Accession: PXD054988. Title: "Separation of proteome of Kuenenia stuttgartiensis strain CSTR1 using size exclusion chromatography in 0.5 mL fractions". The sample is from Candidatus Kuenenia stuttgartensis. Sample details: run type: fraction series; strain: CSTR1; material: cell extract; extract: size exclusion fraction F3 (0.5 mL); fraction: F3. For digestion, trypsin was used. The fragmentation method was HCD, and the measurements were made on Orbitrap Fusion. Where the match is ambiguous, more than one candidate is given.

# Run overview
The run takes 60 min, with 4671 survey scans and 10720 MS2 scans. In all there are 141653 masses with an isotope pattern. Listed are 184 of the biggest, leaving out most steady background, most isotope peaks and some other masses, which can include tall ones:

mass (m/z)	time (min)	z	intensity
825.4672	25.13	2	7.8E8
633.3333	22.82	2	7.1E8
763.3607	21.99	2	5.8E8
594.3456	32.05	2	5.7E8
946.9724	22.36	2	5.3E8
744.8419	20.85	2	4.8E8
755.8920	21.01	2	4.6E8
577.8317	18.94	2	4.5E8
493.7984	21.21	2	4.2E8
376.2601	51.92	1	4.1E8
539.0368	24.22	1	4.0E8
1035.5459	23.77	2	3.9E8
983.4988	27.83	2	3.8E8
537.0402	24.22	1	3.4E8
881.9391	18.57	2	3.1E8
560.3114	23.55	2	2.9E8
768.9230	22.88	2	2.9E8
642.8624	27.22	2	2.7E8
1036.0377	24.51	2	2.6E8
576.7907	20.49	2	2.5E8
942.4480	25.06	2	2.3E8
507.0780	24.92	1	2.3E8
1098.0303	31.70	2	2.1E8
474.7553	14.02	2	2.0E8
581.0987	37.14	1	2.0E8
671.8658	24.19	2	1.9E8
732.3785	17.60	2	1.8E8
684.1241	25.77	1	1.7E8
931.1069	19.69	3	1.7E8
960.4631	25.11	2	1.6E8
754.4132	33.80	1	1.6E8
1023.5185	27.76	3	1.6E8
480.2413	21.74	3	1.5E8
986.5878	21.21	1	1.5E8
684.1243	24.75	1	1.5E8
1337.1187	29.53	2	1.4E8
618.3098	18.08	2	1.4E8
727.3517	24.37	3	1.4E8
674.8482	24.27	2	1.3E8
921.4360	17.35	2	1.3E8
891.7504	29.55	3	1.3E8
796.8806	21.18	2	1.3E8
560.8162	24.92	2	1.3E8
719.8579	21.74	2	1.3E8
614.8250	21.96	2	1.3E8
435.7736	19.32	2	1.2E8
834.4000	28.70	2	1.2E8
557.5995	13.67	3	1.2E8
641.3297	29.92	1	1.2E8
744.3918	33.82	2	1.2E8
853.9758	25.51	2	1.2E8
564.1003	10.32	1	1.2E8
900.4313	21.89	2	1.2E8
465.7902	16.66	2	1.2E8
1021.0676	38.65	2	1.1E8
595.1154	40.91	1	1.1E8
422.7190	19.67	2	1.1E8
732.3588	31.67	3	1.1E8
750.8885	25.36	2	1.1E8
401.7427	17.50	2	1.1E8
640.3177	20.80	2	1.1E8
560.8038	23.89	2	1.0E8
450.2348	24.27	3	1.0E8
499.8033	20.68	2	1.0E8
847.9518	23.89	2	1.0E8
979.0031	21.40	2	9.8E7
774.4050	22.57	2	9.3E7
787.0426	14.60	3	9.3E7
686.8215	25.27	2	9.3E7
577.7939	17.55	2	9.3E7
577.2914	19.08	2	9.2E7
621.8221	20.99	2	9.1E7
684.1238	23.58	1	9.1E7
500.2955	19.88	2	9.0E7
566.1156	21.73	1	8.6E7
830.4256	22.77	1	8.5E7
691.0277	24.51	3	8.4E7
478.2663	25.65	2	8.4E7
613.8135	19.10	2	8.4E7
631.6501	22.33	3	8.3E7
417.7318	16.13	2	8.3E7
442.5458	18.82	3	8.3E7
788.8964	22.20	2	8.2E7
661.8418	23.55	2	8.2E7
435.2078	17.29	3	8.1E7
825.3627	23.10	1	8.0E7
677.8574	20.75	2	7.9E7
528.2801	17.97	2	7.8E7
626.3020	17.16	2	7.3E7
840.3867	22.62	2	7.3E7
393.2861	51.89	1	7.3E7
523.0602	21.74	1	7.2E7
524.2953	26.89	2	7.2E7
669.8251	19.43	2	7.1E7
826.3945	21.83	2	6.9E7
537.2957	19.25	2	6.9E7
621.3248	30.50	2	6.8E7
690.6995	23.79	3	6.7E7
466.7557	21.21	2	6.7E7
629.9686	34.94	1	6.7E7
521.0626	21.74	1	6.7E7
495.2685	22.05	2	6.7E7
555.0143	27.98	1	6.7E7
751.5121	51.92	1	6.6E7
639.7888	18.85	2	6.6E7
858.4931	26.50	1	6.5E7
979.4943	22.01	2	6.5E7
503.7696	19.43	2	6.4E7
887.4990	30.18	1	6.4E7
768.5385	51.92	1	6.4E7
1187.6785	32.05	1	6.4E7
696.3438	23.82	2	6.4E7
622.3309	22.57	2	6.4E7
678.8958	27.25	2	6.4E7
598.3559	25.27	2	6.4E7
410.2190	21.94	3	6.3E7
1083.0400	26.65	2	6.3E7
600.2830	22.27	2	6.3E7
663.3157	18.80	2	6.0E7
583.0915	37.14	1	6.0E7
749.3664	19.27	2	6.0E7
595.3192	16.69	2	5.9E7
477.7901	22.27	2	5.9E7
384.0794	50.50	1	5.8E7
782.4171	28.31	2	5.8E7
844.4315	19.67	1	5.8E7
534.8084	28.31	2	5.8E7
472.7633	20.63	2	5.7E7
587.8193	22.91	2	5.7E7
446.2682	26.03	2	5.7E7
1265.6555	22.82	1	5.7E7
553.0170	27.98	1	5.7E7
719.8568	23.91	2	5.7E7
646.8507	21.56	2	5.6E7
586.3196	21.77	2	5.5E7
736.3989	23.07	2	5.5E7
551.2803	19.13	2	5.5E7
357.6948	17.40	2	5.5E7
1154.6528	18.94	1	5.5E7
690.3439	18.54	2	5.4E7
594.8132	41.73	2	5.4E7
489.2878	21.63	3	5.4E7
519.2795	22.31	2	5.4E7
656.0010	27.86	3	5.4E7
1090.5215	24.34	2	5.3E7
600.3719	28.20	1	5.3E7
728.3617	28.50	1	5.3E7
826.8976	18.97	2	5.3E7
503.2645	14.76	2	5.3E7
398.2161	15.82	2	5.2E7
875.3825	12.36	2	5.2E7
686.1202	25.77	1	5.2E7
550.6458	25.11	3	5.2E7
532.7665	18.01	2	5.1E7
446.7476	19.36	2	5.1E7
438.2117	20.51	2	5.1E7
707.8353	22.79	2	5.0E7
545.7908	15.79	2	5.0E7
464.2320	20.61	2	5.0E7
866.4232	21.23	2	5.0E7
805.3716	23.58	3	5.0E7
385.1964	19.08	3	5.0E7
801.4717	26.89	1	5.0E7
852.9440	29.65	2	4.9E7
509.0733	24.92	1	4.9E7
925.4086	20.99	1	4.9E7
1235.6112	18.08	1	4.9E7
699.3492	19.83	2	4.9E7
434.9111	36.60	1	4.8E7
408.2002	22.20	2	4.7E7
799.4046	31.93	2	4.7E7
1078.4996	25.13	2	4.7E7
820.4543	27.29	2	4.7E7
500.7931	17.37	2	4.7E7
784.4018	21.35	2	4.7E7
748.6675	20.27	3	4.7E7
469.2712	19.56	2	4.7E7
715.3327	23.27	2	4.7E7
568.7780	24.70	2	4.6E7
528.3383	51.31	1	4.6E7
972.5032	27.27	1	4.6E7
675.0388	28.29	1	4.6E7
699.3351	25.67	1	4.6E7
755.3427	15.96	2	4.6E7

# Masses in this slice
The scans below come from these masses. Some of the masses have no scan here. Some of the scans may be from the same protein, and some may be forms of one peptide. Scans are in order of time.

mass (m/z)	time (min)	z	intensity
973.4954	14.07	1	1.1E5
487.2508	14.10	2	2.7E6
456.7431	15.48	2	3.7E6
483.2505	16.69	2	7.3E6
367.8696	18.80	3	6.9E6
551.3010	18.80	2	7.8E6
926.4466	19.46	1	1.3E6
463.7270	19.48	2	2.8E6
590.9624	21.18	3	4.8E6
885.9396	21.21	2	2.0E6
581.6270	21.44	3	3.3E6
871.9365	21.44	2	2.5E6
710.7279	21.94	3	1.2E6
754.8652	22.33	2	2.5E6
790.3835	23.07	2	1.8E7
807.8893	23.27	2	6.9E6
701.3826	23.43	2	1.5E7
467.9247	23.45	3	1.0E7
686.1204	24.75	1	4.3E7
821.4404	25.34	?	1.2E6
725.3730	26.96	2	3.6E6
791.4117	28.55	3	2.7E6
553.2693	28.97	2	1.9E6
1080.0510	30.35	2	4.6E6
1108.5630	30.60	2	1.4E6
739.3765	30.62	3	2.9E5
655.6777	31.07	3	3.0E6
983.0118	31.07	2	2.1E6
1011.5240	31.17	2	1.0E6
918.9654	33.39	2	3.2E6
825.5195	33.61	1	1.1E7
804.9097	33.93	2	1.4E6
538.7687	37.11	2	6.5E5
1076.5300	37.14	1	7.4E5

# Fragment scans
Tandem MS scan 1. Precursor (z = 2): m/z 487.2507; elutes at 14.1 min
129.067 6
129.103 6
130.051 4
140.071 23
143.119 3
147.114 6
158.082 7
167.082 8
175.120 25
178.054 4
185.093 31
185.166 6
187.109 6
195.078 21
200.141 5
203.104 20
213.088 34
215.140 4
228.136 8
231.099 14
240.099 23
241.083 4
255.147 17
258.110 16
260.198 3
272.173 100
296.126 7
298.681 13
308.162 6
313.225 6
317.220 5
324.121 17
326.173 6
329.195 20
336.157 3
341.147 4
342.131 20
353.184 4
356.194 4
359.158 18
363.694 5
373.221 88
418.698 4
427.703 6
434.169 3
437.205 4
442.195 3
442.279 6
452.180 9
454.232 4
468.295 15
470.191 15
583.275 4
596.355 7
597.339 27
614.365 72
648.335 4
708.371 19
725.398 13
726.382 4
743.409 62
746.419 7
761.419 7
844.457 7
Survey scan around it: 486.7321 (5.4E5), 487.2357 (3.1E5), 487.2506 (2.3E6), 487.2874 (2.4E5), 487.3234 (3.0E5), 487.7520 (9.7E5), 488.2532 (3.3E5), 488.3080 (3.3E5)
Fragment annotation:
y1	175.120
y2	272.173
y3	373.221
y5	614.365
y6	743.409
y7	844.457
b2	231.099
y2-NH3	255.147
y3-NH3	356.194
y4-H2O	468.295
y5-H2O	596.355
y5-NH3	597.339
y5-H2O++	298.681
y6-H2O	725.398
y6-NH3	726.382
y6-NH3++	363.694
b2-H2O	213.088
b3-H2O	342.131
b4-H2O	470.191
b5-H2O	583.275
a2	203.104
int. LT	215.140
int. EQ-H2O	240.099
int. EQ	258.110
int. TEQ-H2O	341.147
int. TEQ	359.158
Call: ETEQLTPR - high, 99%
Protein: DNA-directed RNA polymerase subunit beta (rpoB, Q1Q128, Kuenenia stuttgartiensis)

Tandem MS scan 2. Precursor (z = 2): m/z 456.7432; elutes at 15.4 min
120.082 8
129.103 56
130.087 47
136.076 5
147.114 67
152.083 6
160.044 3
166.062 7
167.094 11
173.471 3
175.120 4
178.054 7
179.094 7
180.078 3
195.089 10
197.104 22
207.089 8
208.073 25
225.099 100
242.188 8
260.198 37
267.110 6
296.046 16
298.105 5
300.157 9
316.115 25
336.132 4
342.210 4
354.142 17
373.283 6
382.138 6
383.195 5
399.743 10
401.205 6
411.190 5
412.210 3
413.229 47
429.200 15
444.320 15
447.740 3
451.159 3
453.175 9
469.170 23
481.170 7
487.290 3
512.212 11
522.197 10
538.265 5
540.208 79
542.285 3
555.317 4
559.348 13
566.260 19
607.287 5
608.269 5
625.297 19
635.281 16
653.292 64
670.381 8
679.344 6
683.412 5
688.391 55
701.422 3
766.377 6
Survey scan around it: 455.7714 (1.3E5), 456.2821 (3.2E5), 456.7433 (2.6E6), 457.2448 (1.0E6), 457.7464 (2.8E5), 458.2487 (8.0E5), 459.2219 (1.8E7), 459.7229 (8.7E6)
Fragment annotation:
y1	147.114
y2	260.198
y3	373.283
y4	444.320
y5	559.348
y6	688.391
y7++	413.229
b2	225.099
b3	354.142
b4	469.170
b5	540.208
b6	653.292
b7	766.377
y1-H2O	129.103
y1-NH3	130.087
y2-H2O	242.188
y6-H2O	670.381
b2-H2O	207.089
b3-H2O	336.132
b4-H2O	451.159
b5-H2O	522.197
b6-H2O	635.281
a2	197.104
a5	512.212
a6	625.297
p-H2O++	447.740
int. HE	267.110
int. EDA-H2O	298.105
int. DAL	300.157
int. EDA	316.115
int. HED	382.138
int. EDAL	429.200
int. HEDA	453.175
Call: SHEDALLK - high, 99%
Protein: DNA-directed RNA polymerase subunit beta (rpoB, Q1Q128, Kuenenia stuttgartiensis)

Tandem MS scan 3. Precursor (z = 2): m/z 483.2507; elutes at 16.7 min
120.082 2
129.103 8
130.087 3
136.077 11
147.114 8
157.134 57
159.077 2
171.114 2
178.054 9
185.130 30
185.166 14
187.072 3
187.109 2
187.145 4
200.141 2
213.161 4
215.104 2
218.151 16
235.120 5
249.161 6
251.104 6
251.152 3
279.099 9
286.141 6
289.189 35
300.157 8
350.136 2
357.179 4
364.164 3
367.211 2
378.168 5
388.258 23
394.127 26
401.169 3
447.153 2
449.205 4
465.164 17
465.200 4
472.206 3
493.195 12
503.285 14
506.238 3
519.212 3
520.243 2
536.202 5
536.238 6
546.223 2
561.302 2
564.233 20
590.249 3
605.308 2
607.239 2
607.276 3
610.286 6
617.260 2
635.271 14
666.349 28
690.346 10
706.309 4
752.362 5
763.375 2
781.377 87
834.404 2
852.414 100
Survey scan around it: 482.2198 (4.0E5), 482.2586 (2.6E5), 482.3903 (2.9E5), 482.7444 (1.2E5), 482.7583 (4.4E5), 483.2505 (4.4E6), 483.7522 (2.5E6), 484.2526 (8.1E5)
Fragment annotation:
y1	147.114
y2	218.151
y3	289.189
y4	388.258
y5	503.285
y6	666.349
y7	781.377
y8	852.414
b2	185.130
b3	300.157
y1-H2O	129.103
y1-NH3	130.087
y2-H2O	200.141
y8-H2O	834.404
a2	157.134
int. AD-CO	159.077
int. VA	171.114
int. AD	187.072
int. DV-CO	187.109
int. DV	215.104
int. DY-CO	251.104
int. DY	279.099
int. DVA	286.141
int. ADY	350.136
int. DVAA	357.179
int. YDV	378.168
int. DYD	394.127
int. YDVA	449.205
int. ADYD	465.164
int. DYDV	493.195
imm. Y	136.077
Call: IADYDVAAK - high, 99%
Protein: DNA-directed RNA polymerase subunit beta (rpoB, Q1Q128, Kuenenia stuttgartiensis)

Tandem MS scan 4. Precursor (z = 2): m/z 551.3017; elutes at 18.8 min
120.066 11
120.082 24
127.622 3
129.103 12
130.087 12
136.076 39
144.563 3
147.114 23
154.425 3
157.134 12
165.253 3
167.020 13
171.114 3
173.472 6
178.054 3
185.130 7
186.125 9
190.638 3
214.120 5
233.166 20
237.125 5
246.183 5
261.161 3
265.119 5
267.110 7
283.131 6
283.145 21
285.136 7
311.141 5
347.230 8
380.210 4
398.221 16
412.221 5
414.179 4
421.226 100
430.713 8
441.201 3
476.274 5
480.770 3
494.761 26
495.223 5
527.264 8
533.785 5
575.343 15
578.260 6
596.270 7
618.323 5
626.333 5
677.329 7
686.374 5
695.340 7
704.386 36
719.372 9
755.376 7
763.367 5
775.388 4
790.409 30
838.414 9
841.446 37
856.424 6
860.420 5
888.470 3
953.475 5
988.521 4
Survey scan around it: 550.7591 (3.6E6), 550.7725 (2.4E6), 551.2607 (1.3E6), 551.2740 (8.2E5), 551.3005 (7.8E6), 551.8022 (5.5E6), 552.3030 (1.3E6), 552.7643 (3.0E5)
Fragment annotation:
y1	147.114
y2	246.183
y3	347.230
y4	476.274
y5	575.343
y6	704.386
y7	841.446
y7++	421.226
y8	988.521
y8++	494.761
b2	261.161
b3	398.221
b4	527.264
b5	626.333
b6	755.376
b7	856.424
y1-H2O	129.103
y1-NH3	130.087
y6-H2O	686.374
y7-H2O++	412.221
b3-H2O	380.210
b7-H2O	838.414
a2	233.166
int. HE	267.110
int. FH	285.136
int. FHE	414.179
int. HEVE	495.223
imm. F	120.082
Call: LFHEVETVK - high, 99%
Protein: DNA-directed RNA polymerase subunit beta (rpoB, Q1Q128, Kuenenia stuttgartiensis)
Another precursor seems to contribute: FYATSNLER (2+, m/z 550.77): b2 311.141, y5 618.323, y6 719.372, y7 790.409, y8 953.475

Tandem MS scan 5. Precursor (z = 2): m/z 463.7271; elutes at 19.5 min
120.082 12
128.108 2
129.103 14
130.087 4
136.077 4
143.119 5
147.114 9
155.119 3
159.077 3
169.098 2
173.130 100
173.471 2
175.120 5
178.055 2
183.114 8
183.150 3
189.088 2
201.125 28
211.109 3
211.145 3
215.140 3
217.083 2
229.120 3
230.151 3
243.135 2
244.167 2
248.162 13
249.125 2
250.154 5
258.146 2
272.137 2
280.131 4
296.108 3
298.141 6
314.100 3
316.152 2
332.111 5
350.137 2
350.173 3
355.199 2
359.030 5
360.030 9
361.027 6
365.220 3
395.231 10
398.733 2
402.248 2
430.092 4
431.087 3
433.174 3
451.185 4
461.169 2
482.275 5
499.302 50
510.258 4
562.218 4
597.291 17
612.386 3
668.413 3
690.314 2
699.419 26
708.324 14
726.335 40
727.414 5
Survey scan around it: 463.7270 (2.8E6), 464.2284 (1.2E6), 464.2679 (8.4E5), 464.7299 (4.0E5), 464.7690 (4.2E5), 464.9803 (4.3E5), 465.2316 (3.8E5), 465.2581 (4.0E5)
Fragment annotation:
y1	147.114
y2	248.162
y3	395.231
y4	510.258
y5	597.291
y6	726.335
b2	201.125
y1-H2O	129.103
y1-NH3	130.087
y2-H2O	230.151
y6-H2O	708.324
b2-H2O	183.114
a2	173.130
int. ES-CO	189.088
int. LE-CO	215.140
int. ES	217.083
int. LE	243.135
int. FT	249.125
int. ESD-H2O	314.100
int. ESD	332.111
int. SDF	350.137
int. SDFT	451.185
imm. F	120.082
Call: SLESDFTK - high, 99%
Protein: DNA-directed RNA polymerase subunit beta (rpoB, Q1Q128, Kuenenia stuttgartiensis)

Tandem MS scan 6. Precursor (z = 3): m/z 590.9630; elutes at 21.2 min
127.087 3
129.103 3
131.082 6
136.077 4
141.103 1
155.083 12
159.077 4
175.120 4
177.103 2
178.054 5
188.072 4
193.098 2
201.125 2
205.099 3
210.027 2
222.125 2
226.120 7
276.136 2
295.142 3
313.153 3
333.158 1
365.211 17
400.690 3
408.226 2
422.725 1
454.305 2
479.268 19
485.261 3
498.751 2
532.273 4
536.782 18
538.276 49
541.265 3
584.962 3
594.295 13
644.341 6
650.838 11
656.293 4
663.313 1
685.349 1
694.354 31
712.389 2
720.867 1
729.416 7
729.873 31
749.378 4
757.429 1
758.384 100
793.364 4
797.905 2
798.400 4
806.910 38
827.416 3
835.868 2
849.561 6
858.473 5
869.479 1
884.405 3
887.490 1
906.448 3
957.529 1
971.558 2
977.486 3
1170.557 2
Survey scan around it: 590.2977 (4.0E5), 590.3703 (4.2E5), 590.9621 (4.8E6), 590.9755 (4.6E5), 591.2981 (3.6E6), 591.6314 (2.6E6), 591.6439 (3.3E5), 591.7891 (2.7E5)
Fragment annotation:
y1	175.120
y6	729.416
y6++	365.211
y7++	422.725
y8	957.529
y8++	479.268
y9++	536.782
y10++	594.295
y11++	650.838
y12++	694.354
y13++	729.873
y14++	758.384
y15++	806.910
y15+++	538.276
b2	159.077
b4	313.153
y4-NH3	485.261
y6-NH3	712.389
y7-NH3	827.416
y10-NH3	1170.557
y12-H2O++	685.349
y13-H2O++	720.867
y14-H2O++	749.378
y15-H2O++	797.905
y15-NH3++	798.400
b4-H2O	295.142
a2	131.082
p-H2O+++	584.962
int. PG-CO	127.087
int. PG	155.083
int. SI	201.125
int. PGA	226.120
int. PGASID	541.265
Call: GTPGASIDDIDNLGNRR - high, 99%
Protein: DNA-directed RNA polymerase subunit beta (rpoB, Q1Q128, Kuenenia stuttgartiensis)

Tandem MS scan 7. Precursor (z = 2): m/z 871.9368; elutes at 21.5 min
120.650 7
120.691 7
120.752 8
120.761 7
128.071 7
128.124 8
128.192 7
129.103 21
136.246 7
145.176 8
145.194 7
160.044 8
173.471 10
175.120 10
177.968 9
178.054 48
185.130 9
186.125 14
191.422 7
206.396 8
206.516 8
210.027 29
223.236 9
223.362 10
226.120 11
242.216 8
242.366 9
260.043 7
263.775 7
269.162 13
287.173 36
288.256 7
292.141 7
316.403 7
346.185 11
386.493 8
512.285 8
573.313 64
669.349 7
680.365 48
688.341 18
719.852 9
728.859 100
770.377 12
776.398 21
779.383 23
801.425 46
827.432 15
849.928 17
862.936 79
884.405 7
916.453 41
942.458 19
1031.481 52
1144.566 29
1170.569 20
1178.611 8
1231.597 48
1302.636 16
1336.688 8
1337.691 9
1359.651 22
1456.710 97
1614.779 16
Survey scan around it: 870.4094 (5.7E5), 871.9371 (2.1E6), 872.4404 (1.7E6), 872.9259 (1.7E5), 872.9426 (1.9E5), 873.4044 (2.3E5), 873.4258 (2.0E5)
Fragment annotation:
y1	175.120
y3	346.185
y5	573.313
y6	688.341
y7	801.425
y8	916.453
y9	1031.481
y10	1144.566
y11	1231.597
y12	1302.636
y13	1359.651
y14	1456.710
y14++	728.859
y15++	779.383
y16	1614.779
b2	186.125
b3	287.173
b6	512.285
b9	827.432
b10	942.458
b12	1170.569
y14-H2O++	719.852
y15-H2O++	770.377
b3-H2O	269.162
p-H2O++	862.936
int. PGA	226.120
Call: KGTPGASIDDIDNLGNR - high, 99%
Protein: DNA-directed RNA polymerase subunit beta (rpoB, Q1Q128, Kuenenia stuttgartiensis)

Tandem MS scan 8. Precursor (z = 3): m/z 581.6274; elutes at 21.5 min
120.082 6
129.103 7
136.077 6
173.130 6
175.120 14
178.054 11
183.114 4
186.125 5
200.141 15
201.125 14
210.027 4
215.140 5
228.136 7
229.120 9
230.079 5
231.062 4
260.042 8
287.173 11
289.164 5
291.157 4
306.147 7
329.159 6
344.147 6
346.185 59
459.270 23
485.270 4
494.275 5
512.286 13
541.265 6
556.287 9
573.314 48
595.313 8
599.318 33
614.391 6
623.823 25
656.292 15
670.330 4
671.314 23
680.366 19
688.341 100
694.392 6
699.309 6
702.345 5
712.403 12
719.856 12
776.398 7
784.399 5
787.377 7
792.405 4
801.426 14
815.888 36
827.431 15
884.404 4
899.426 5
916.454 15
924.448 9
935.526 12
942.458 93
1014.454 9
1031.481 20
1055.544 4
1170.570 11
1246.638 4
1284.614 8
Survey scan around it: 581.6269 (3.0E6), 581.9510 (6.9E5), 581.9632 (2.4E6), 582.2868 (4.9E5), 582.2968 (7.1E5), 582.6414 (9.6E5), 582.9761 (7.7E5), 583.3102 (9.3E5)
The same neutral mass as scan 7, at another charge and at about the same time. The peaks in common include that scan's b12, y1, y3, y5, y6, y7, y8 and y9.
Fragment annotation:
y1	175.120
y2	289.164
y3	346.185
y4	459.270
y5	573.314
y6	688.341
y7	801.426
y8	916.454
y9	1031.481
b2	186.125
b3	287.173
b6	512.286
b7	599.318
b8	712.403
b9	827.431
b10	942.458
b11	1055.544
b12	1170.570
b13	1284.614
y3-NH3	329.159
y5-NH3	556.287
y6-H2O	670.330
y6-NH3	671.314
y7-NH3	784.399
y8-NH3	899.426
y9-NH3	1014.454
y14-H2O++	719.856
b6-H2O	494.275
b7-H2O++	291.157
b8-H2O	694.392
b10-H2O	924.448
int. SI-CO	173.130
int. SI-H2O	183.114
int. NL-CO	200.141
int. SI	201.125
int. NL	228.136
int. ID	229.120
int. DN	230.079
int. DD	231.062
int. IDD	344.147
int. PGASID	541.265
Call: KGTPGASIDDIDNLGNR - high, 99%
Protein: DNA-directed RNA polymerase subunit beta (rpoB, Q1Q128, Kuenenia stuttgartiensis)

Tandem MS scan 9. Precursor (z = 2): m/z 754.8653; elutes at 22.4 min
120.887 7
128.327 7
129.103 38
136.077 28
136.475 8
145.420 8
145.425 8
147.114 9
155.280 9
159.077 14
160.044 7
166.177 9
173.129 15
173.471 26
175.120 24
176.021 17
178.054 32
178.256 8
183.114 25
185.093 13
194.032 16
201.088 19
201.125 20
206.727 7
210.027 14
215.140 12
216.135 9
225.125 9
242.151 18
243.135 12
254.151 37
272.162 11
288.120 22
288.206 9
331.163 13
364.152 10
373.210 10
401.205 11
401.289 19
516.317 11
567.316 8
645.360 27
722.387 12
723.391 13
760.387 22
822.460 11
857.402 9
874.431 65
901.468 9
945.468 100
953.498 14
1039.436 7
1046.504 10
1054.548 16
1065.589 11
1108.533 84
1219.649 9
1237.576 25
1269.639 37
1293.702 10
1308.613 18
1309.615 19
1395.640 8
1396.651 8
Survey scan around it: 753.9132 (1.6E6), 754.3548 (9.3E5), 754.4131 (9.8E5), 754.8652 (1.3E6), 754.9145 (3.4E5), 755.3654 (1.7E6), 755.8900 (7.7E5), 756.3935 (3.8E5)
Fragment annotation:
y1	175.120
y2	288.206
y3	401.289
y4	516.317
y5	645.360
y6	760.387
y7	874.431
y8	945.468
y9	1108.533
y10	1237.576
y11	1308.613
y12	1395.640
b2	201.125
b3	272.162
b4	401.205
y7-NH3	857.402
b2-H2O	183.114
b3-H2O	254.151
a2	173.129
a4	373.210
int. SA	159.077
int. AE	201.088
int. SAE	288.120
int. AEY	364.152
imm. Y	136.077
y11 iso1	1309.615
y12 iso1	1396.651
Call: LSAEYANDEDIIR - high, 99%
Protein: DNA-directed RNA polymerase subunit beta (rpoB, Q1Q128, Kuenenia stuttgartiensis)

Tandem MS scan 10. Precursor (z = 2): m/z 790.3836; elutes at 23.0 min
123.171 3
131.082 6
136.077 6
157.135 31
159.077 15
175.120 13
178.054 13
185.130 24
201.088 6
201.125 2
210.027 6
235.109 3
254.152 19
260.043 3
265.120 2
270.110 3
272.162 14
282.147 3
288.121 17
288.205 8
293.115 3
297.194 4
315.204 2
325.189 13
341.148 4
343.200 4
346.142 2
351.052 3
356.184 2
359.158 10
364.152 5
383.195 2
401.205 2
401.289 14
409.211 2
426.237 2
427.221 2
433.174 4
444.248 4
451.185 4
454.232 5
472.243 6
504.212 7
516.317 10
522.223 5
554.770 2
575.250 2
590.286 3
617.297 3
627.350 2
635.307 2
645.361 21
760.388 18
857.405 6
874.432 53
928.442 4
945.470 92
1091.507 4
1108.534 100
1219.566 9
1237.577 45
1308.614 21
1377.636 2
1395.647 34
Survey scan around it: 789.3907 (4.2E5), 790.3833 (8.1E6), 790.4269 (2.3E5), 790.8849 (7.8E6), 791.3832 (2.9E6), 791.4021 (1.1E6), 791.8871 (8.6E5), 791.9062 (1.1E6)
Relative to scan 9, this peptide measures about 71.04 Da heavier. Shared peaks include that scan's y5, y6, y7, y8, y9, y10, y11 and y12. Moved by the same mass: scan 9's b2 to 272.162 (b3 here), b3 to 343.200 (b4 here), b4 to 472.243 (b5 here).
Fragment annotation:
y1	175.120
y2	288.205
y3	401.289
y4	516.317
y5	645.361
y6	760.388
y7	874.432
y8	945.470
y9	1108.534
y9++	554.770
y10	1237.577
y11	1308.614
y12	1395.647
b2	185.130
b3	272.162
b4	343.200
b5	472.243
b6	635.307
y5-H2O	627.350
y7-NH3	857.405
y8-NH3	928.442
y9-NH3	1091.507
y10-H2O	1219.566
y12-H2O	1377.636
b3-H2O	254.152
b4-H2O	325.189
b5-H2O	454.232
b6-H2O	617.297
a2	157.135
a4	315.204
a5	444.248
int. SA-CO	131.082
int. SA	159.077
int. AE	201.088
int. LS	201.125
int. YA	235.109
int. EY-CO	265.120
int. SAE-H2O	270.110
int. SAE	288.121
int. EY	293.115
int. AEY-H2O	346.142
int. AEY	364.152
int. LSAE	401.205
int. SAEY	451.185
imm. Y	136.077
Call: ALSAEYANDEDIIR - high, 99%
Protein: DNA-directed RNA polymerase subunit beta (rpoB, Q1Q128, Kuenenia stuttgartiensis)

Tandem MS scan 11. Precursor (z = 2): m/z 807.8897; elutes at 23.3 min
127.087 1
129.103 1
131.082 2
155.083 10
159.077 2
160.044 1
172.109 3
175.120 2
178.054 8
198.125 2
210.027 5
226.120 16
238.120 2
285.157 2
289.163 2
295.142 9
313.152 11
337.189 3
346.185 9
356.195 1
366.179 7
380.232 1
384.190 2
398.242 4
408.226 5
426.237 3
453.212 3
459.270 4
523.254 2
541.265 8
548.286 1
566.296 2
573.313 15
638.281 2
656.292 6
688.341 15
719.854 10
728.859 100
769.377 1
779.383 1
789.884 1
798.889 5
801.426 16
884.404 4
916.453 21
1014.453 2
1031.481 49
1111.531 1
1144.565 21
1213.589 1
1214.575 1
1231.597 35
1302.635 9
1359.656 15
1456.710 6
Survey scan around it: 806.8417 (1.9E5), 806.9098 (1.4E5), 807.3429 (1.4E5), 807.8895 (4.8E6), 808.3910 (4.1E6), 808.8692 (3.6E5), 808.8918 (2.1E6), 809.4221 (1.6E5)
Compared with scan 7, the neutral mass is about 128.09 Da lighter. Recurring here: that scan's y9, y10, y11, y12, y13, y14, y14++ and y15++. Moved by the same mass: scan 7's b3 to 159.077 (b2 here), b6 to 384.190 (b5 here).
Fragment annotation:
y1	175.120
y2	289.163
y3	346.185
y4	459.270
y5	573.313
y6	688.341
y7	801.426
y8	916.453
y9	1031.481
y10	1144.565
y11	1231.597
y12	1302.635
y13	1359.656
y14	1456.710
y14++	728.859
y15++	779.383
b2	159.077
b4	313.152
b5	384.190
y9-NH3	1014.453
y11-H2O	1213.589
y11-NH3	1214.575
y14-H2O++	719.854
b3-H2O	238.120
b4-H2O	295.142
b5-H2O	366.179
b6-H2O	453.212
b7-H2O	566.296
a2	131.082
a4	285.157
a5	356.195
p-H2O++	798.889
int. PG-CO	127.087
int. PG	155.083
int. PGA	226.120
int. PGASI	426.237
int. PGASID	541.265
Call: GTPGASIDDIDNLGNR - high, 99%
Protein: DNA-directed RNA polymerase subunit beta (rpoB, Q1Q128, Kuenenia stuttgartiensis)

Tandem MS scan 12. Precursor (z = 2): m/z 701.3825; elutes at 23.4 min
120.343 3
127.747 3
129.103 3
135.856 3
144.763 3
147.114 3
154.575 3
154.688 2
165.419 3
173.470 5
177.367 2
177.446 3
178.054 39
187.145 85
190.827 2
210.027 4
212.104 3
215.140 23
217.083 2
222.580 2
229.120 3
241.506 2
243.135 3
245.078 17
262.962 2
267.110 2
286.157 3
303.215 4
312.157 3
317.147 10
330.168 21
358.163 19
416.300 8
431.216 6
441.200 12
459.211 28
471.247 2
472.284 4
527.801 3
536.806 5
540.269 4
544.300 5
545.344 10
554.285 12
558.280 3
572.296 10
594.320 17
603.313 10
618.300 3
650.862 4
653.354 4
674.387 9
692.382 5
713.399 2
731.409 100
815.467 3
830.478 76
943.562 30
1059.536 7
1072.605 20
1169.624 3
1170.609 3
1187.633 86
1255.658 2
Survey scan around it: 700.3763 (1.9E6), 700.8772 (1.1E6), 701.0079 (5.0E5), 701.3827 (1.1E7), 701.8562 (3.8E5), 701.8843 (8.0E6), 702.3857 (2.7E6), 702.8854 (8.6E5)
Fragment annotation:
y1	147.114
y2	303.215
y3	416.300
y4	545.344
y5	674.387
y6	731.409
y7	830.478
y8	943.562
y8++	472.284
y9	1072.605
y9++	536.806
y10	1187.633
y10++	594.320
y11++	650.862
b2	215.140
b3	330.168
b4	459.211
b5	572.296
b11	1255.658
y1-H2O	129.103
y6-H2O	713.399
y9-H2O++	527.801
y10-H2O	1169.624
y10-NH3	1170.609
b3-H2O	312.157
b4-H2O	441.200
b5-H2O	554.285
b6-H2O	653.354
a2	187.145
a4	431.216
a5	544.300
p-H2O++	692.382
int. DE-CO	217.083
int. ID	229.120
int. EL	243.135
int. DE	245.078
int. IDE	358.163
int. IDEL	471.247
Call: TIDELVGEELRK - high, 99%
Protein: DNA-directed RNA polymerase subunit beta (rpoB, Q1Q128, Kuenenia stuttgartiensis)

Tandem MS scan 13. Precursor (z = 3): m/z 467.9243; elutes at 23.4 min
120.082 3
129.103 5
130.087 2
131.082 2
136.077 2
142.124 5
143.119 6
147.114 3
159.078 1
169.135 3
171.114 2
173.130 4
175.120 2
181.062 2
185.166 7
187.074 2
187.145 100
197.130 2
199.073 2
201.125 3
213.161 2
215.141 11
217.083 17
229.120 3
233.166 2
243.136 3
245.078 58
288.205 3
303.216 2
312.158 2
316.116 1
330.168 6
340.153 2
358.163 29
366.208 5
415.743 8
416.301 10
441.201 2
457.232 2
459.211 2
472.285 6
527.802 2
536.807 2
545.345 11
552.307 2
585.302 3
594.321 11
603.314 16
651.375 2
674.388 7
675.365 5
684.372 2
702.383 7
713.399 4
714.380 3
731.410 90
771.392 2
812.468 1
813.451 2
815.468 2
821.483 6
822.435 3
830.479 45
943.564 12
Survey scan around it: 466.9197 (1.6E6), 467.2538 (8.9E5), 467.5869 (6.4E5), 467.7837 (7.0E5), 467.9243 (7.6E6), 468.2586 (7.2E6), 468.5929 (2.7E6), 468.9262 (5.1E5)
The same neutral mass as scan 12, in a different charge state and at about the same time. Recurring here: scan 12's y4, y5, y6, y7, y8, y8++, y9++ and y10++.
Fragment annotation:
y1	147.114
y2	303.216
y3	416.301
y4	545.345
y5	674.388
y6	731.410
y6++	366.208
y7	830.479
y7++	415.743
y8	943.564
y8++	472.285
y9++	536.807
y10++	594.321
b2	215.141
b3	330.168
b4	459.211
y1-H2O	129.103
y1-NH3	130.087
y6-H2O	713.399
y6-NH3	714.380
y7-H2O	812.468
y7-NH3	813.451
y9-H2O++	527.802
b2-H2O	197.130
b3-H2O	312.158
b4-H2O	441.201
a2	187.145
int. GE-CO	159.078
int. LV-CO	185.166
int. GE	187.074
int. ID-CO	201.125
int. LV	213.161
int. DE-CO	217.083
int. ID	229.120
int. EL	243.136
int. DE	245.078
int. GEE	316.116
int. IDE-H2O	340.153
int. IDE	358.163
int. DELV	457.232
Call: TIDELVGEELRK - high, 99%
Protein: DNA-directed RNA polymerase subunit beta (rpoB, Q1Q128, Kuenenia stuttgartiensis)

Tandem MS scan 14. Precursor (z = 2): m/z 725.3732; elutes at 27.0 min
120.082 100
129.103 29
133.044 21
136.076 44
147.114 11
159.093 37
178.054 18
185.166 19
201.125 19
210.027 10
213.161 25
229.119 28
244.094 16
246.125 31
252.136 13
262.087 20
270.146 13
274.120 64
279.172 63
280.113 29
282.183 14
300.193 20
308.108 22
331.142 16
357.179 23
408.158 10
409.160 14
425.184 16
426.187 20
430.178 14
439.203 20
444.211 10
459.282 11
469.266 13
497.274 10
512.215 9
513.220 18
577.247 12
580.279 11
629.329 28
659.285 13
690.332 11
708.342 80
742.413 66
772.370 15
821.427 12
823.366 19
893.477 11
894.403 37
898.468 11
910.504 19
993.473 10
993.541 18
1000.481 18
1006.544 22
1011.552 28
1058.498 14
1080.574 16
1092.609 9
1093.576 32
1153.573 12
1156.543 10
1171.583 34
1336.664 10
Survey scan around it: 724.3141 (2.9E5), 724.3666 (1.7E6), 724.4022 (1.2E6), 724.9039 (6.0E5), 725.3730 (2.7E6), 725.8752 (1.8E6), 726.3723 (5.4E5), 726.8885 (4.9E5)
Fragment annotation:
y2	279.172
y3	439.203
y6	708.342
y7	821.427
y9	1006.544
y10	1093.576
y12	1336.664
b2	229.119
b3	357.179
b4	444.211
b6	629.329
b7	742.413
b9	910.504
b10	1011.552
b11	1171.583
y6-H2O	690.332
b9-NH3	893.477
b10-H2O	993.541
b10-H2O++	497.274
b11-H2O	1153.573
a2	201.125
int. DQ	244.094
int. PAT-H2O	252.136
int. TC(cam)	262.087
int. PAT	270.146
int. C(cam)F-CO	280.113
int. LPA	282.183
int. C(cam)F	308.108
int. TC(cam)F	409.160
int. PATC(cam)	430.178
int. PATC(cam)F	577.247
imm. F	120.082
imm. C(cam)	133.044
Call: IDQSGKLPATC(cam)FL - high, 99%
Protein: DNA-directed RNA polymerase subunit beta (rpoB, Q1Q128, Kuenenia stuttgartiensis)

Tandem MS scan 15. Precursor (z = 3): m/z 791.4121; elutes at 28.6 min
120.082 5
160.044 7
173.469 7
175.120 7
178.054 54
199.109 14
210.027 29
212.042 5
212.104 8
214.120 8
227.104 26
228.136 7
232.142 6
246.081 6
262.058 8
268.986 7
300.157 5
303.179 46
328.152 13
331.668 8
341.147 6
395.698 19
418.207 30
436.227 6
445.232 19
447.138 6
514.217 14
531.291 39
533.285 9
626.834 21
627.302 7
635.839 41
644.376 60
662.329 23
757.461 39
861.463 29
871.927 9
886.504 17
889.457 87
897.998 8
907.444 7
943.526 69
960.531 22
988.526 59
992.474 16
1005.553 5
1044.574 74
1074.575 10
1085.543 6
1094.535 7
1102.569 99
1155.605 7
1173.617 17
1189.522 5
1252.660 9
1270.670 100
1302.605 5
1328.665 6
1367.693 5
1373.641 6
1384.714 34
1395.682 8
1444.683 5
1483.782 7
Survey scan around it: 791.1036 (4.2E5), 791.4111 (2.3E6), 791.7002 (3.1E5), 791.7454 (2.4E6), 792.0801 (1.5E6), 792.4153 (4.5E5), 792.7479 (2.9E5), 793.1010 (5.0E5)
Fragment annotation:
y1	175.120
y2	232.142
y3	303.179
y4	418.207
y5	531.291
y6	644.376
y7	757.461
y8	886.504
y9	943.526
y10	1044.574
y11	1173.617
y12	1270.670
y12++	635.839
y13	1384.714
y14	1483.782
b5	533.285
b6	662.329
b6++	331.668
b7++	395.698
b8	889.457
b8++	445.232
b9	988.526
b10	1102.569
b12	1328.665
y11-H2O	1155.605
y12-H2O	1252.660
y12-H2O++	626.834
y13-NH3	1367.693
b8-H2O++	436.227
b10-NH3	1085.543
a8	861.463
a9	960.531
a10	1074.575
int. PE-CO	199.109
int. NP	212.104
int. VN	214.120
int. PE	227.104
int. QV	228.136
int. GEI	300.157
int. PET	328.152
int. NPE	341.147
int. PETGE	514.217
int. PETGEI	627.302
imm. F	120.082
Call: GRFTAEQVVNPETGEILLDAGR - high, 99%
Protein: DNA-directed RNA polymerase subunit beta (rpoB, Q1Q128, Kuenenia stuttgartiensis)

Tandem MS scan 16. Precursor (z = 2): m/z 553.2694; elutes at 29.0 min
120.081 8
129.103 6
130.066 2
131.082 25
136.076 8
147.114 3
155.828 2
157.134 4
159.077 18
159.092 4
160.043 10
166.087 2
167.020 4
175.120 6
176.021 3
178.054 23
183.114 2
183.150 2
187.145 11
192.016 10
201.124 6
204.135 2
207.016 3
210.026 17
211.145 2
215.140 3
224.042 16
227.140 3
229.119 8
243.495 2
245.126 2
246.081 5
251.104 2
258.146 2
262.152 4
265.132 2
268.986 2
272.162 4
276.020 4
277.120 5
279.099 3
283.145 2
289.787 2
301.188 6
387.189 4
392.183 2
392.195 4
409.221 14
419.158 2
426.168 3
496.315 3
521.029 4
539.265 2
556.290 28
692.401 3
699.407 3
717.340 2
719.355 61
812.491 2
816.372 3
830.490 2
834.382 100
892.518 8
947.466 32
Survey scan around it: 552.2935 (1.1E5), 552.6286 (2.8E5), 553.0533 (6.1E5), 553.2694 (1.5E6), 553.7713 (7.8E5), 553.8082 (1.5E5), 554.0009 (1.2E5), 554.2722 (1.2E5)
Fragment annotation:
y1	175.120
y2	262.152
y3	409.221
y4	556.290
y5	719.355
y6	834.382
y7	947.466
b2	159.077
b3	272.162
b4	387.189
y2-NH3	245.126
y3-NH3	392.195
y4-NH3	539.265
y6-H2O	816.372
a2	131.082
int. ID-CO	201.124
int. ID	229.119
int. DY-CO	251.104
int. DY	279.099
int. IDY	392.183
int. DYF	426.168
imm. F	120.081
imm. Y	136.076
Call: SAIDYFFSR - high, 99%
Protein: DNA-directed RNA polymerase subunit beta (rpoB, Q1Q128, Kuenenia stuttgartiensis)

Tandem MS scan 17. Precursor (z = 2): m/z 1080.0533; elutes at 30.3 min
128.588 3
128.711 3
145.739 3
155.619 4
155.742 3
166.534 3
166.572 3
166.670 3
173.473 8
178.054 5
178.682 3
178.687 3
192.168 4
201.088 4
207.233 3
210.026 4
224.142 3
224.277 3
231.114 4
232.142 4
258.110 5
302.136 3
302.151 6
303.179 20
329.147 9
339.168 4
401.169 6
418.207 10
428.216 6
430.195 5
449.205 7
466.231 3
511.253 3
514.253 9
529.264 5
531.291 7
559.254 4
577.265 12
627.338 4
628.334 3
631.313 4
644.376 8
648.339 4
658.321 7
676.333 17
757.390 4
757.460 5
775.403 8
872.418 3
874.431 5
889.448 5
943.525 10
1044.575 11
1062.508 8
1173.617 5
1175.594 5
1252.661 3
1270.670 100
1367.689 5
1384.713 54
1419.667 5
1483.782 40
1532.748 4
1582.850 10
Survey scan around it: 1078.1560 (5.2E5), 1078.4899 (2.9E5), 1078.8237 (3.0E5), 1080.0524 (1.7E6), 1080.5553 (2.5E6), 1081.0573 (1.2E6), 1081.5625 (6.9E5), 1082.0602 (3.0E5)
Relative to scan 15, the neutral mass is about 213.12 Da lighter. The peaks in common include that scan's y6, y7, y9, y10, y11, y12, y13 and y14. Moved by the same mass: that scan's b6 to 449.205 (b4 here), b8 to 676.333 (b6 here), b9 to 775.403 (b7 here), b10 to 889.448 (b8 here).
Fragment annotation:
y2	232.142
y3	303.179
y4	418.207
y5	531.291
y6	644.376
y7	757.460
y9	943.525
y10	1044.575
y11	1173.617
y12	1270.670
y13	1384.713
y14	1483.782
y15	1582.850
b4	449.205
b5	577.265
b6	676.333
b7	775.403
b8	889.448
y12-H2O	1252.661
y13-NH3	1367.689
b2-H2O	231.114
b3-H2O	302.151
b5-H2O	559.254
b6-H2O	658.321
b7-H2O	757.390
b8-NH3	872.418
a6	648.339
int. AE	201.088
int. EQ	258.110
int. TAE	302.136
int. AEQ	329.147
int. AEQV	428.216
int. TAEQ	430.195
Call: FTAEQVVNPETGEILLDAGR - high, 99%
Protein: DNA-directed RNA polymerase subunit beta (rpoB, Q1Q128, Kuenenia stuttgartiensis)

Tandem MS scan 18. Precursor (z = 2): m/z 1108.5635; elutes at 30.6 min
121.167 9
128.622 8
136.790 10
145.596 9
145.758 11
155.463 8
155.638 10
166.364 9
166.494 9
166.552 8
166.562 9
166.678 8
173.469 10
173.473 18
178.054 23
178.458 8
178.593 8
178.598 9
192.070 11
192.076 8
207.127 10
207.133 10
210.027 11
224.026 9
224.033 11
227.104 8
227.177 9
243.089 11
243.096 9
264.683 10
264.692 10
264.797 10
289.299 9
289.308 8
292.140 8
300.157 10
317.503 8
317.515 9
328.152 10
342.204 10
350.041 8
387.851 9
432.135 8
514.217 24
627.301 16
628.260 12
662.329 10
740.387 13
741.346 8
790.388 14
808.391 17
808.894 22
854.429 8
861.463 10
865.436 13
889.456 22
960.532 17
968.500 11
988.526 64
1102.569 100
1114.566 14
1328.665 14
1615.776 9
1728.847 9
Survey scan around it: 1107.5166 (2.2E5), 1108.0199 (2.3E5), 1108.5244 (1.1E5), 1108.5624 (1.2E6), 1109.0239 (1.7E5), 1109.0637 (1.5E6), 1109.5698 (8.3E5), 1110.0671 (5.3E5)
Against scan 15, this peptide measures about 156.10 Da lighter. Shared peaks include that scan's b6, b8, b9, b10 and b12. Shifted by that mass: that scan's y12 to 1114.566 (y11 here).
Fragment annotation:
y11	1114.566
b6	662.329
b7	790.388
b8	889.456
b9	988.526
b10	1102.569
b12	1328.665
b15	1615.776
b15++	808.391
b16	1728.847
a8	861.463
a9	960.532
int. GEI	300.157
int. PET	328.152
int. LLD	342.204
int. PETGE	514.217
int. PETGEI	627.301
b15++ iso1	808.894
Call: GRFTAEQVVNPETGEILLDAG - fairly high, 90%
Protein: DNA-directed RNA polymerase subunit beta (rpoB, Q1Q128, Kuenenia stuttgartiensis)

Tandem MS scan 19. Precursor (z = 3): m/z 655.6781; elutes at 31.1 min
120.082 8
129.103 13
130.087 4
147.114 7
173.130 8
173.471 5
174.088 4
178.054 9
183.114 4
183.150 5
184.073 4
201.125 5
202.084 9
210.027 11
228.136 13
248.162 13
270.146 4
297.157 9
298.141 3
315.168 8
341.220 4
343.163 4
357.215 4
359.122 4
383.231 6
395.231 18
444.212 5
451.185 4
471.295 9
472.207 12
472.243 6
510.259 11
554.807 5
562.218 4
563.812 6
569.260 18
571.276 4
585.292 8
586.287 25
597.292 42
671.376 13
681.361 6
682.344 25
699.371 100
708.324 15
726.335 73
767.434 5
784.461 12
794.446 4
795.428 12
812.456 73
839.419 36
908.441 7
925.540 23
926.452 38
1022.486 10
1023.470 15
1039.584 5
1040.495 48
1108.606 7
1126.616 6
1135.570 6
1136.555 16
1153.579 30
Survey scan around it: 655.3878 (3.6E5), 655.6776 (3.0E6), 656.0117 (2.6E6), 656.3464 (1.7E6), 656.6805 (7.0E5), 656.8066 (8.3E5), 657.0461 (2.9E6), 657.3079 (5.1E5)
Relative to scan 5, this peptide measures about 1038.57 Da heavier. The peaks in common include scan 5's y1, y2, y3, y4, y5 and y6.
Fragment annotation:
y1	147.114
y2	248.162
y3	395.231
y4	510.259
y5	597.292
y6	726.335
y7	839.419
y8	926.452
y9	1040.495
y10	1153.579
b3	357.215
b4	472.243
b5	586.287
b6	699.371
b7	812.456
b8	925.540
b9	1039.584
b10	1126.616
b10++	563.812
y1-H2O	129.103
y1-NH3	130.087
y6-H2O	708.324
y8-H2O	908.441
y9-H2O	1022.486
y9-NH3	1023.470
y10-H2O	1135.570
y10-NH3	1136.555
b5-NH3	569.260
b6-H2O	681.361
b6-NH3	682.344
b7-H2O	794.446
b7-NH3	795.428
b10-H2O	1108.606
b10-H2O++	554.807
a6	671.376
a7	784.461
int. SL-CO	173.130
int. NS-CO	174.088
int. SL-H2O	183.114
int. NS-H2O	184.073
int. SL	201.125
int. NS	202.084
int. NL	228.136
int. LNS-H2O	297.157
int. LNS	315.168
int. NLI	341.220
int. DNL	343.163
int. EDN	359.122
int. NSLE	444.212
int. SDFT	451.185
int. EDNL	472.207
imm. F	120.082
Call: KVEDNLILNSLESDFTK - high, 99%
Protein: DNA-directed RNA polymerase subunit beta (rpoB, Q1Q128, Kuenenia stuttgartiensis)

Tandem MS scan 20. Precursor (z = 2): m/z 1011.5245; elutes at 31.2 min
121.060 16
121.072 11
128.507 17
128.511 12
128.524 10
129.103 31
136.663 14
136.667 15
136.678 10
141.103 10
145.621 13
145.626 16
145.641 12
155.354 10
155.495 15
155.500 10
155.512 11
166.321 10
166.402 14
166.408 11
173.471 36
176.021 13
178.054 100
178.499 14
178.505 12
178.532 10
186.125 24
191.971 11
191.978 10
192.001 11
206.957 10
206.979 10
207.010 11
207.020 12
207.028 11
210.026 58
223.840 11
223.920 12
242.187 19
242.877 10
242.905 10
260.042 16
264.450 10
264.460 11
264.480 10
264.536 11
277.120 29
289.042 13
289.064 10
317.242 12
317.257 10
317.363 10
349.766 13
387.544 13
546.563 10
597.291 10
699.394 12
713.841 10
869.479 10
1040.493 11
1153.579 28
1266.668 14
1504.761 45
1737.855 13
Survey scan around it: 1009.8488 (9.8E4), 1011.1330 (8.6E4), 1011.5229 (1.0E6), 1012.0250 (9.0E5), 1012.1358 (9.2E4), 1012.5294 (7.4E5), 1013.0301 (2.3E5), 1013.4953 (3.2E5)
Fragment annotation:
y5	597.291
y9	1040.493
y10	1153.579
y11	1266.668
y15	1737.855
b1	186.125
b7	869.479
y1-H2O	129.103
Call: (cam)-KVEDNLILNSLESDFTK - very low, 25%; else K(cam)VEDNLILNSLESDFTK - very low, 10%; else anything else - medium, 65%
Same sequence; the site is what is uncertain.
Protein: DNA-directed RNA polymerase subunit beta (rpoB, Q1Q128, Kuenenia stuttgartiensis), if the peptide is right

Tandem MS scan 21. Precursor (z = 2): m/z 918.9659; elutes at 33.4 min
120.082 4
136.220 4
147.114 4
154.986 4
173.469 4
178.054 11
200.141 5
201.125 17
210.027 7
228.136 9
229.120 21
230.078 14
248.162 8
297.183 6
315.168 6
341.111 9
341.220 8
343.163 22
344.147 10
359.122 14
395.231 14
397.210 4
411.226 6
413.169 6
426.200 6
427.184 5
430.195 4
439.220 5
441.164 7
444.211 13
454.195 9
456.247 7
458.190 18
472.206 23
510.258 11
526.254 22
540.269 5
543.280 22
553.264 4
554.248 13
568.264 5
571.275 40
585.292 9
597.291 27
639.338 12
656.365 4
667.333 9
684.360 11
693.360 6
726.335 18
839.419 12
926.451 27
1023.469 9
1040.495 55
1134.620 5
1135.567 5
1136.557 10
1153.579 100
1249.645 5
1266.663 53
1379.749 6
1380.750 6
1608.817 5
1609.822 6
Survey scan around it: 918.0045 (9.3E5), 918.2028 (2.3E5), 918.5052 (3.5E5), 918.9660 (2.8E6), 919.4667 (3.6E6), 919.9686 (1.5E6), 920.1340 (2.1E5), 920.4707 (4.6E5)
Compared with scan 19, the neutral mass is about 128.10 Da lighter. The peaks in common include scan 19's y3, y4, y5, y6, y7, y8, y9 and y10. Moved by the same mass: scan 19's b3 to 229.120 (b2 here), b4 to 344.147 (b3 here), b5 to 458.190 (b4 here), b6 to 571.275 (b5 here), b7 to 684.360 (b6 here).
Fragment annotation:
y1	147.114
y2	248.162
y3	395.231
y4	510.258
y5	597.291
y6	726.335
y7	839.419
y8	926.451
y9	1040.495
y10	1153.579
y11	1266.663
y12	1379.749
y14	1608.817
b2	229.120
b3	344.147
b4	458.190
b5	571.275
b6	684.360
y9-NH3	1023.469
y10-H2O	1135.567
y10-NH3	1136.557
y11-NH3	1249.645
b4-NH3	441.164
b5-H2O	553.264
b5-NH3	554.248
b6-NH3	667.333
a2	201.125
a4	430.195
a5	543.280
a6	656.365
int. NL-CO	200.141
int. NL	228.136
int. DN	230.078
int. LNS	315.168
int. EDN-H2O	341.111
int. NLI	341.220
int. DNL	343.163
int. EDN	359.122
int. NSLE	444.211
int. DNLI	456.247
int. EDNL	472.206
imm. F	120.082
y12 iso1	1380.750
y14 iso1	1609.822
Call: VEDNLILNSLESDFTK - high, 99%
Protein: DNA-directed RNA polymerase subunit beta (rpoB, Q1Q128, Kuenenia stuttgartiensis)

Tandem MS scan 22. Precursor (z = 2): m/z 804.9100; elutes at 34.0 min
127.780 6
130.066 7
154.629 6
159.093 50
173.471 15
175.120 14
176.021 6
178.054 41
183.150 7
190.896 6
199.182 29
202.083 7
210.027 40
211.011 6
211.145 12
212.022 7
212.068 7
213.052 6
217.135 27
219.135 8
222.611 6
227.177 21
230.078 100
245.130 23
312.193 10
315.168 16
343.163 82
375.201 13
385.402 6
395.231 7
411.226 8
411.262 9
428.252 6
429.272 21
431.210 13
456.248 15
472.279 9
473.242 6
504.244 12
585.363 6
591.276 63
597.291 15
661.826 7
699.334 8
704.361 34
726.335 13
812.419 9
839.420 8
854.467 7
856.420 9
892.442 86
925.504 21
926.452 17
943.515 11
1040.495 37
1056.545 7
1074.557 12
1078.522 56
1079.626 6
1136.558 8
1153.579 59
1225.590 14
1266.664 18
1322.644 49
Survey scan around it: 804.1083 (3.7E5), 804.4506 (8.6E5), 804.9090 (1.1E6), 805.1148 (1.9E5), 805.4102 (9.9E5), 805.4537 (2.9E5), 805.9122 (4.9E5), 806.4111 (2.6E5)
Compared with scan 21, this peptide measures about 228.11 Da lighter. The peaks in common include that scan's y3, y5, y6, y7, y8, y9, y10 and y11. Shifted by that mass: that scan's b4 to 230.078 (b2 here), b5 to 343.163 (b3 here), b6 to 456.248 (b4 here).
Fragment annotation:
y3	395.231
y5	597.291
y6	726.335
y7	839.420
y8	926.452
y9	1040.495
y10	1153.579
y11	1266.664
b2	230.078
b3	343.163
b4	456.248
y10-NH3	1136.558
b2-H2O	212.068
b2-NH3	213.052
a2	202.083
a3	315.168
a4	428.252
Call: DNLILNSLESDFTK - high, 99%
Protein: DNA-directed RNA polymerase subunit beta (rpoB, Q1Q128, Kuenenia stuttgartiensis)

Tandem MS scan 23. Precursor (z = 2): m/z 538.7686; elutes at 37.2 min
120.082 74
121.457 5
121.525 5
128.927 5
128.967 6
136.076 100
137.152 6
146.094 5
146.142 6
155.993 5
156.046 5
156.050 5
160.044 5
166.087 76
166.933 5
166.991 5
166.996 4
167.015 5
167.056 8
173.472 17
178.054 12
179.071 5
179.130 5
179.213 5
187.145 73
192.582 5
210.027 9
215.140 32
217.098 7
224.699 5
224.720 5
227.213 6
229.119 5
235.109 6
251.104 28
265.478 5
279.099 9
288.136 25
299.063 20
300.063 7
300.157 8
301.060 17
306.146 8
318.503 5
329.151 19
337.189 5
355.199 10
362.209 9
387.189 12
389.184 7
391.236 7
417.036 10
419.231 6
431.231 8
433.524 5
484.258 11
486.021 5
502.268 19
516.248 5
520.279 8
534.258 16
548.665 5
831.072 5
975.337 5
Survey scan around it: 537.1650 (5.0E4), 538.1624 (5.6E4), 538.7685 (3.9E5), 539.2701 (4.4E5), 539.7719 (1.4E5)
Fragment annotation:
y1	166.087
y2	329.151
b2	215.140
b3	362.209
b5	520.279
b4-H2O	431.231
b5-H2O	502.268
a2	187.145
int. FS-H2O	217.098
int. ID	229.119
int. FS	235.109
int. DY-CO	251.104
int. DY	279.099
int. FSA-H2O	288.136
int. AID	300.157
int. FSA	306.146
int. SAID	387.189
int. IFSA	419.231
imm. F	120.082
imm. Y	136.076
Call: TIFSAIDYF - high, 98%
Protein: DNA-directed RNA polymerase subunit beta (rpoB, Q1Q128, Kuenenia stuttgartiensis)

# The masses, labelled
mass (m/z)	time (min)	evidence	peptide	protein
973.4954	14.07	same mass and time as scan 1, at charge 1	ETEQLTPR	rpoB
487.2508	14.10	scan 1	ETEQLTPR	rpoB
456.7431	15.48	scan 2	SHEDALLK	rpoB
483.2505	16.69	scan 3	IADYDVAAK	rpoB
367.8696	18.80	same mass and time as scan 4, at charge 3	LFHEVETVK	rpoB
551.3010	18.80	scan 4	LFHEVETVK	rpoB
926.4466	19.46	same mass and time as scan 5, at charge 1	SLESDFTK	rpoB
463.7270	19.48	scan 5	SLESDFTK	rpoB
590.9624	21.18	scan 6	GTPGASIDDIDNLGNRR	rpoB
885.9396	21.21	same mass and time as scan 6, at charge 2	GTPGASIDDIDNLGNRR	rpoB
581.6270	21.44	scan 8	KGTPGASIDDIDNLGNR	rpoB
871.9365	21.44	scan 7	KGTPGASIDDIDNLGNR	rpoB
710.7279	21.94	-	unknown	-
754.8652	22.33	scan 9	LSAEYANDEDIIR	rpoB
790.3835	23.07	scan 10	ALSAEYANDEDIIR	rpoB
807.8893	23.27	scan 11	GTPGASIDDIDNLGNR	rpoB
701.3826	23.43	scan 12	TIDELVGEELRK	rpoB
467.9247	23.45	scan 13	TIDELVGEELRK	rpoB
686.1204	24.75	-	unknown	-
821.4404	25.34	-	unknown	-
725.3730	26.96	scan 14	IDQSGKLPATC(cam)FL	rpoB
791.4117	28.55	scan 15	GRFTAEQVVNPETGEILLDAGR	rpoB
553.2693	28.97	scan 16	SAIDYFFSR	rpoB
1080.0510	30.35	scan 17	FTAEQVVNPETGEILLDAGR	rpoB
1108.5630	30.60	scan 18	GRFTAEQVVNPETGEILLDAG	rpoB
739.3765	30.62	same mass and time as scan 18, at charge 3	GRFTAEQVVNPETGEILLDAG	rpoB
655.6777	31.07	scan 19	KVEDNLILNSLESDFTK	rpoB
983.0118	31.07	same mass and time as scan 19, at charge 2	KVEDNLILNSLESDFTK	rpoB
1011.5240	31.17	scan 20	(cam)-KVEDNLILNSLESDFTK (only a guess)	rpoB, if the peptide is right
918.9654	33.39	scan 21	VEDNLILNSLESDFTK	rpoB
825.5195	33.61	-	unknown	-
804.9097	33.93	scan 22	DNLILNSLESDFTK	rpoB
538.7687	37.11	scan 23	TIFSAIDYF	rpoB
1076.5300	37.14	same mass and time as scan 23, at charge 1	TIFSAIDYF	rpoB

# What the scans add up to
- Scans 1, 2, 3, 4, 5, 6, 7, 8, 9, 10, 11, 12, 13, 14, 15, 16, 17, 18, 19, 21, 22 and 23: 20 peptides of DNA-directed RNA polymerase subunit beta (rpoB, Q1Q128, Kuenenia stuttgartiensis). These scans cover residues 179-191, 193-224, 227-248, 271-295, 367-384, 387-398, 415-422 and 429-440 of its 1230 residues. Scan 20 may belong here too.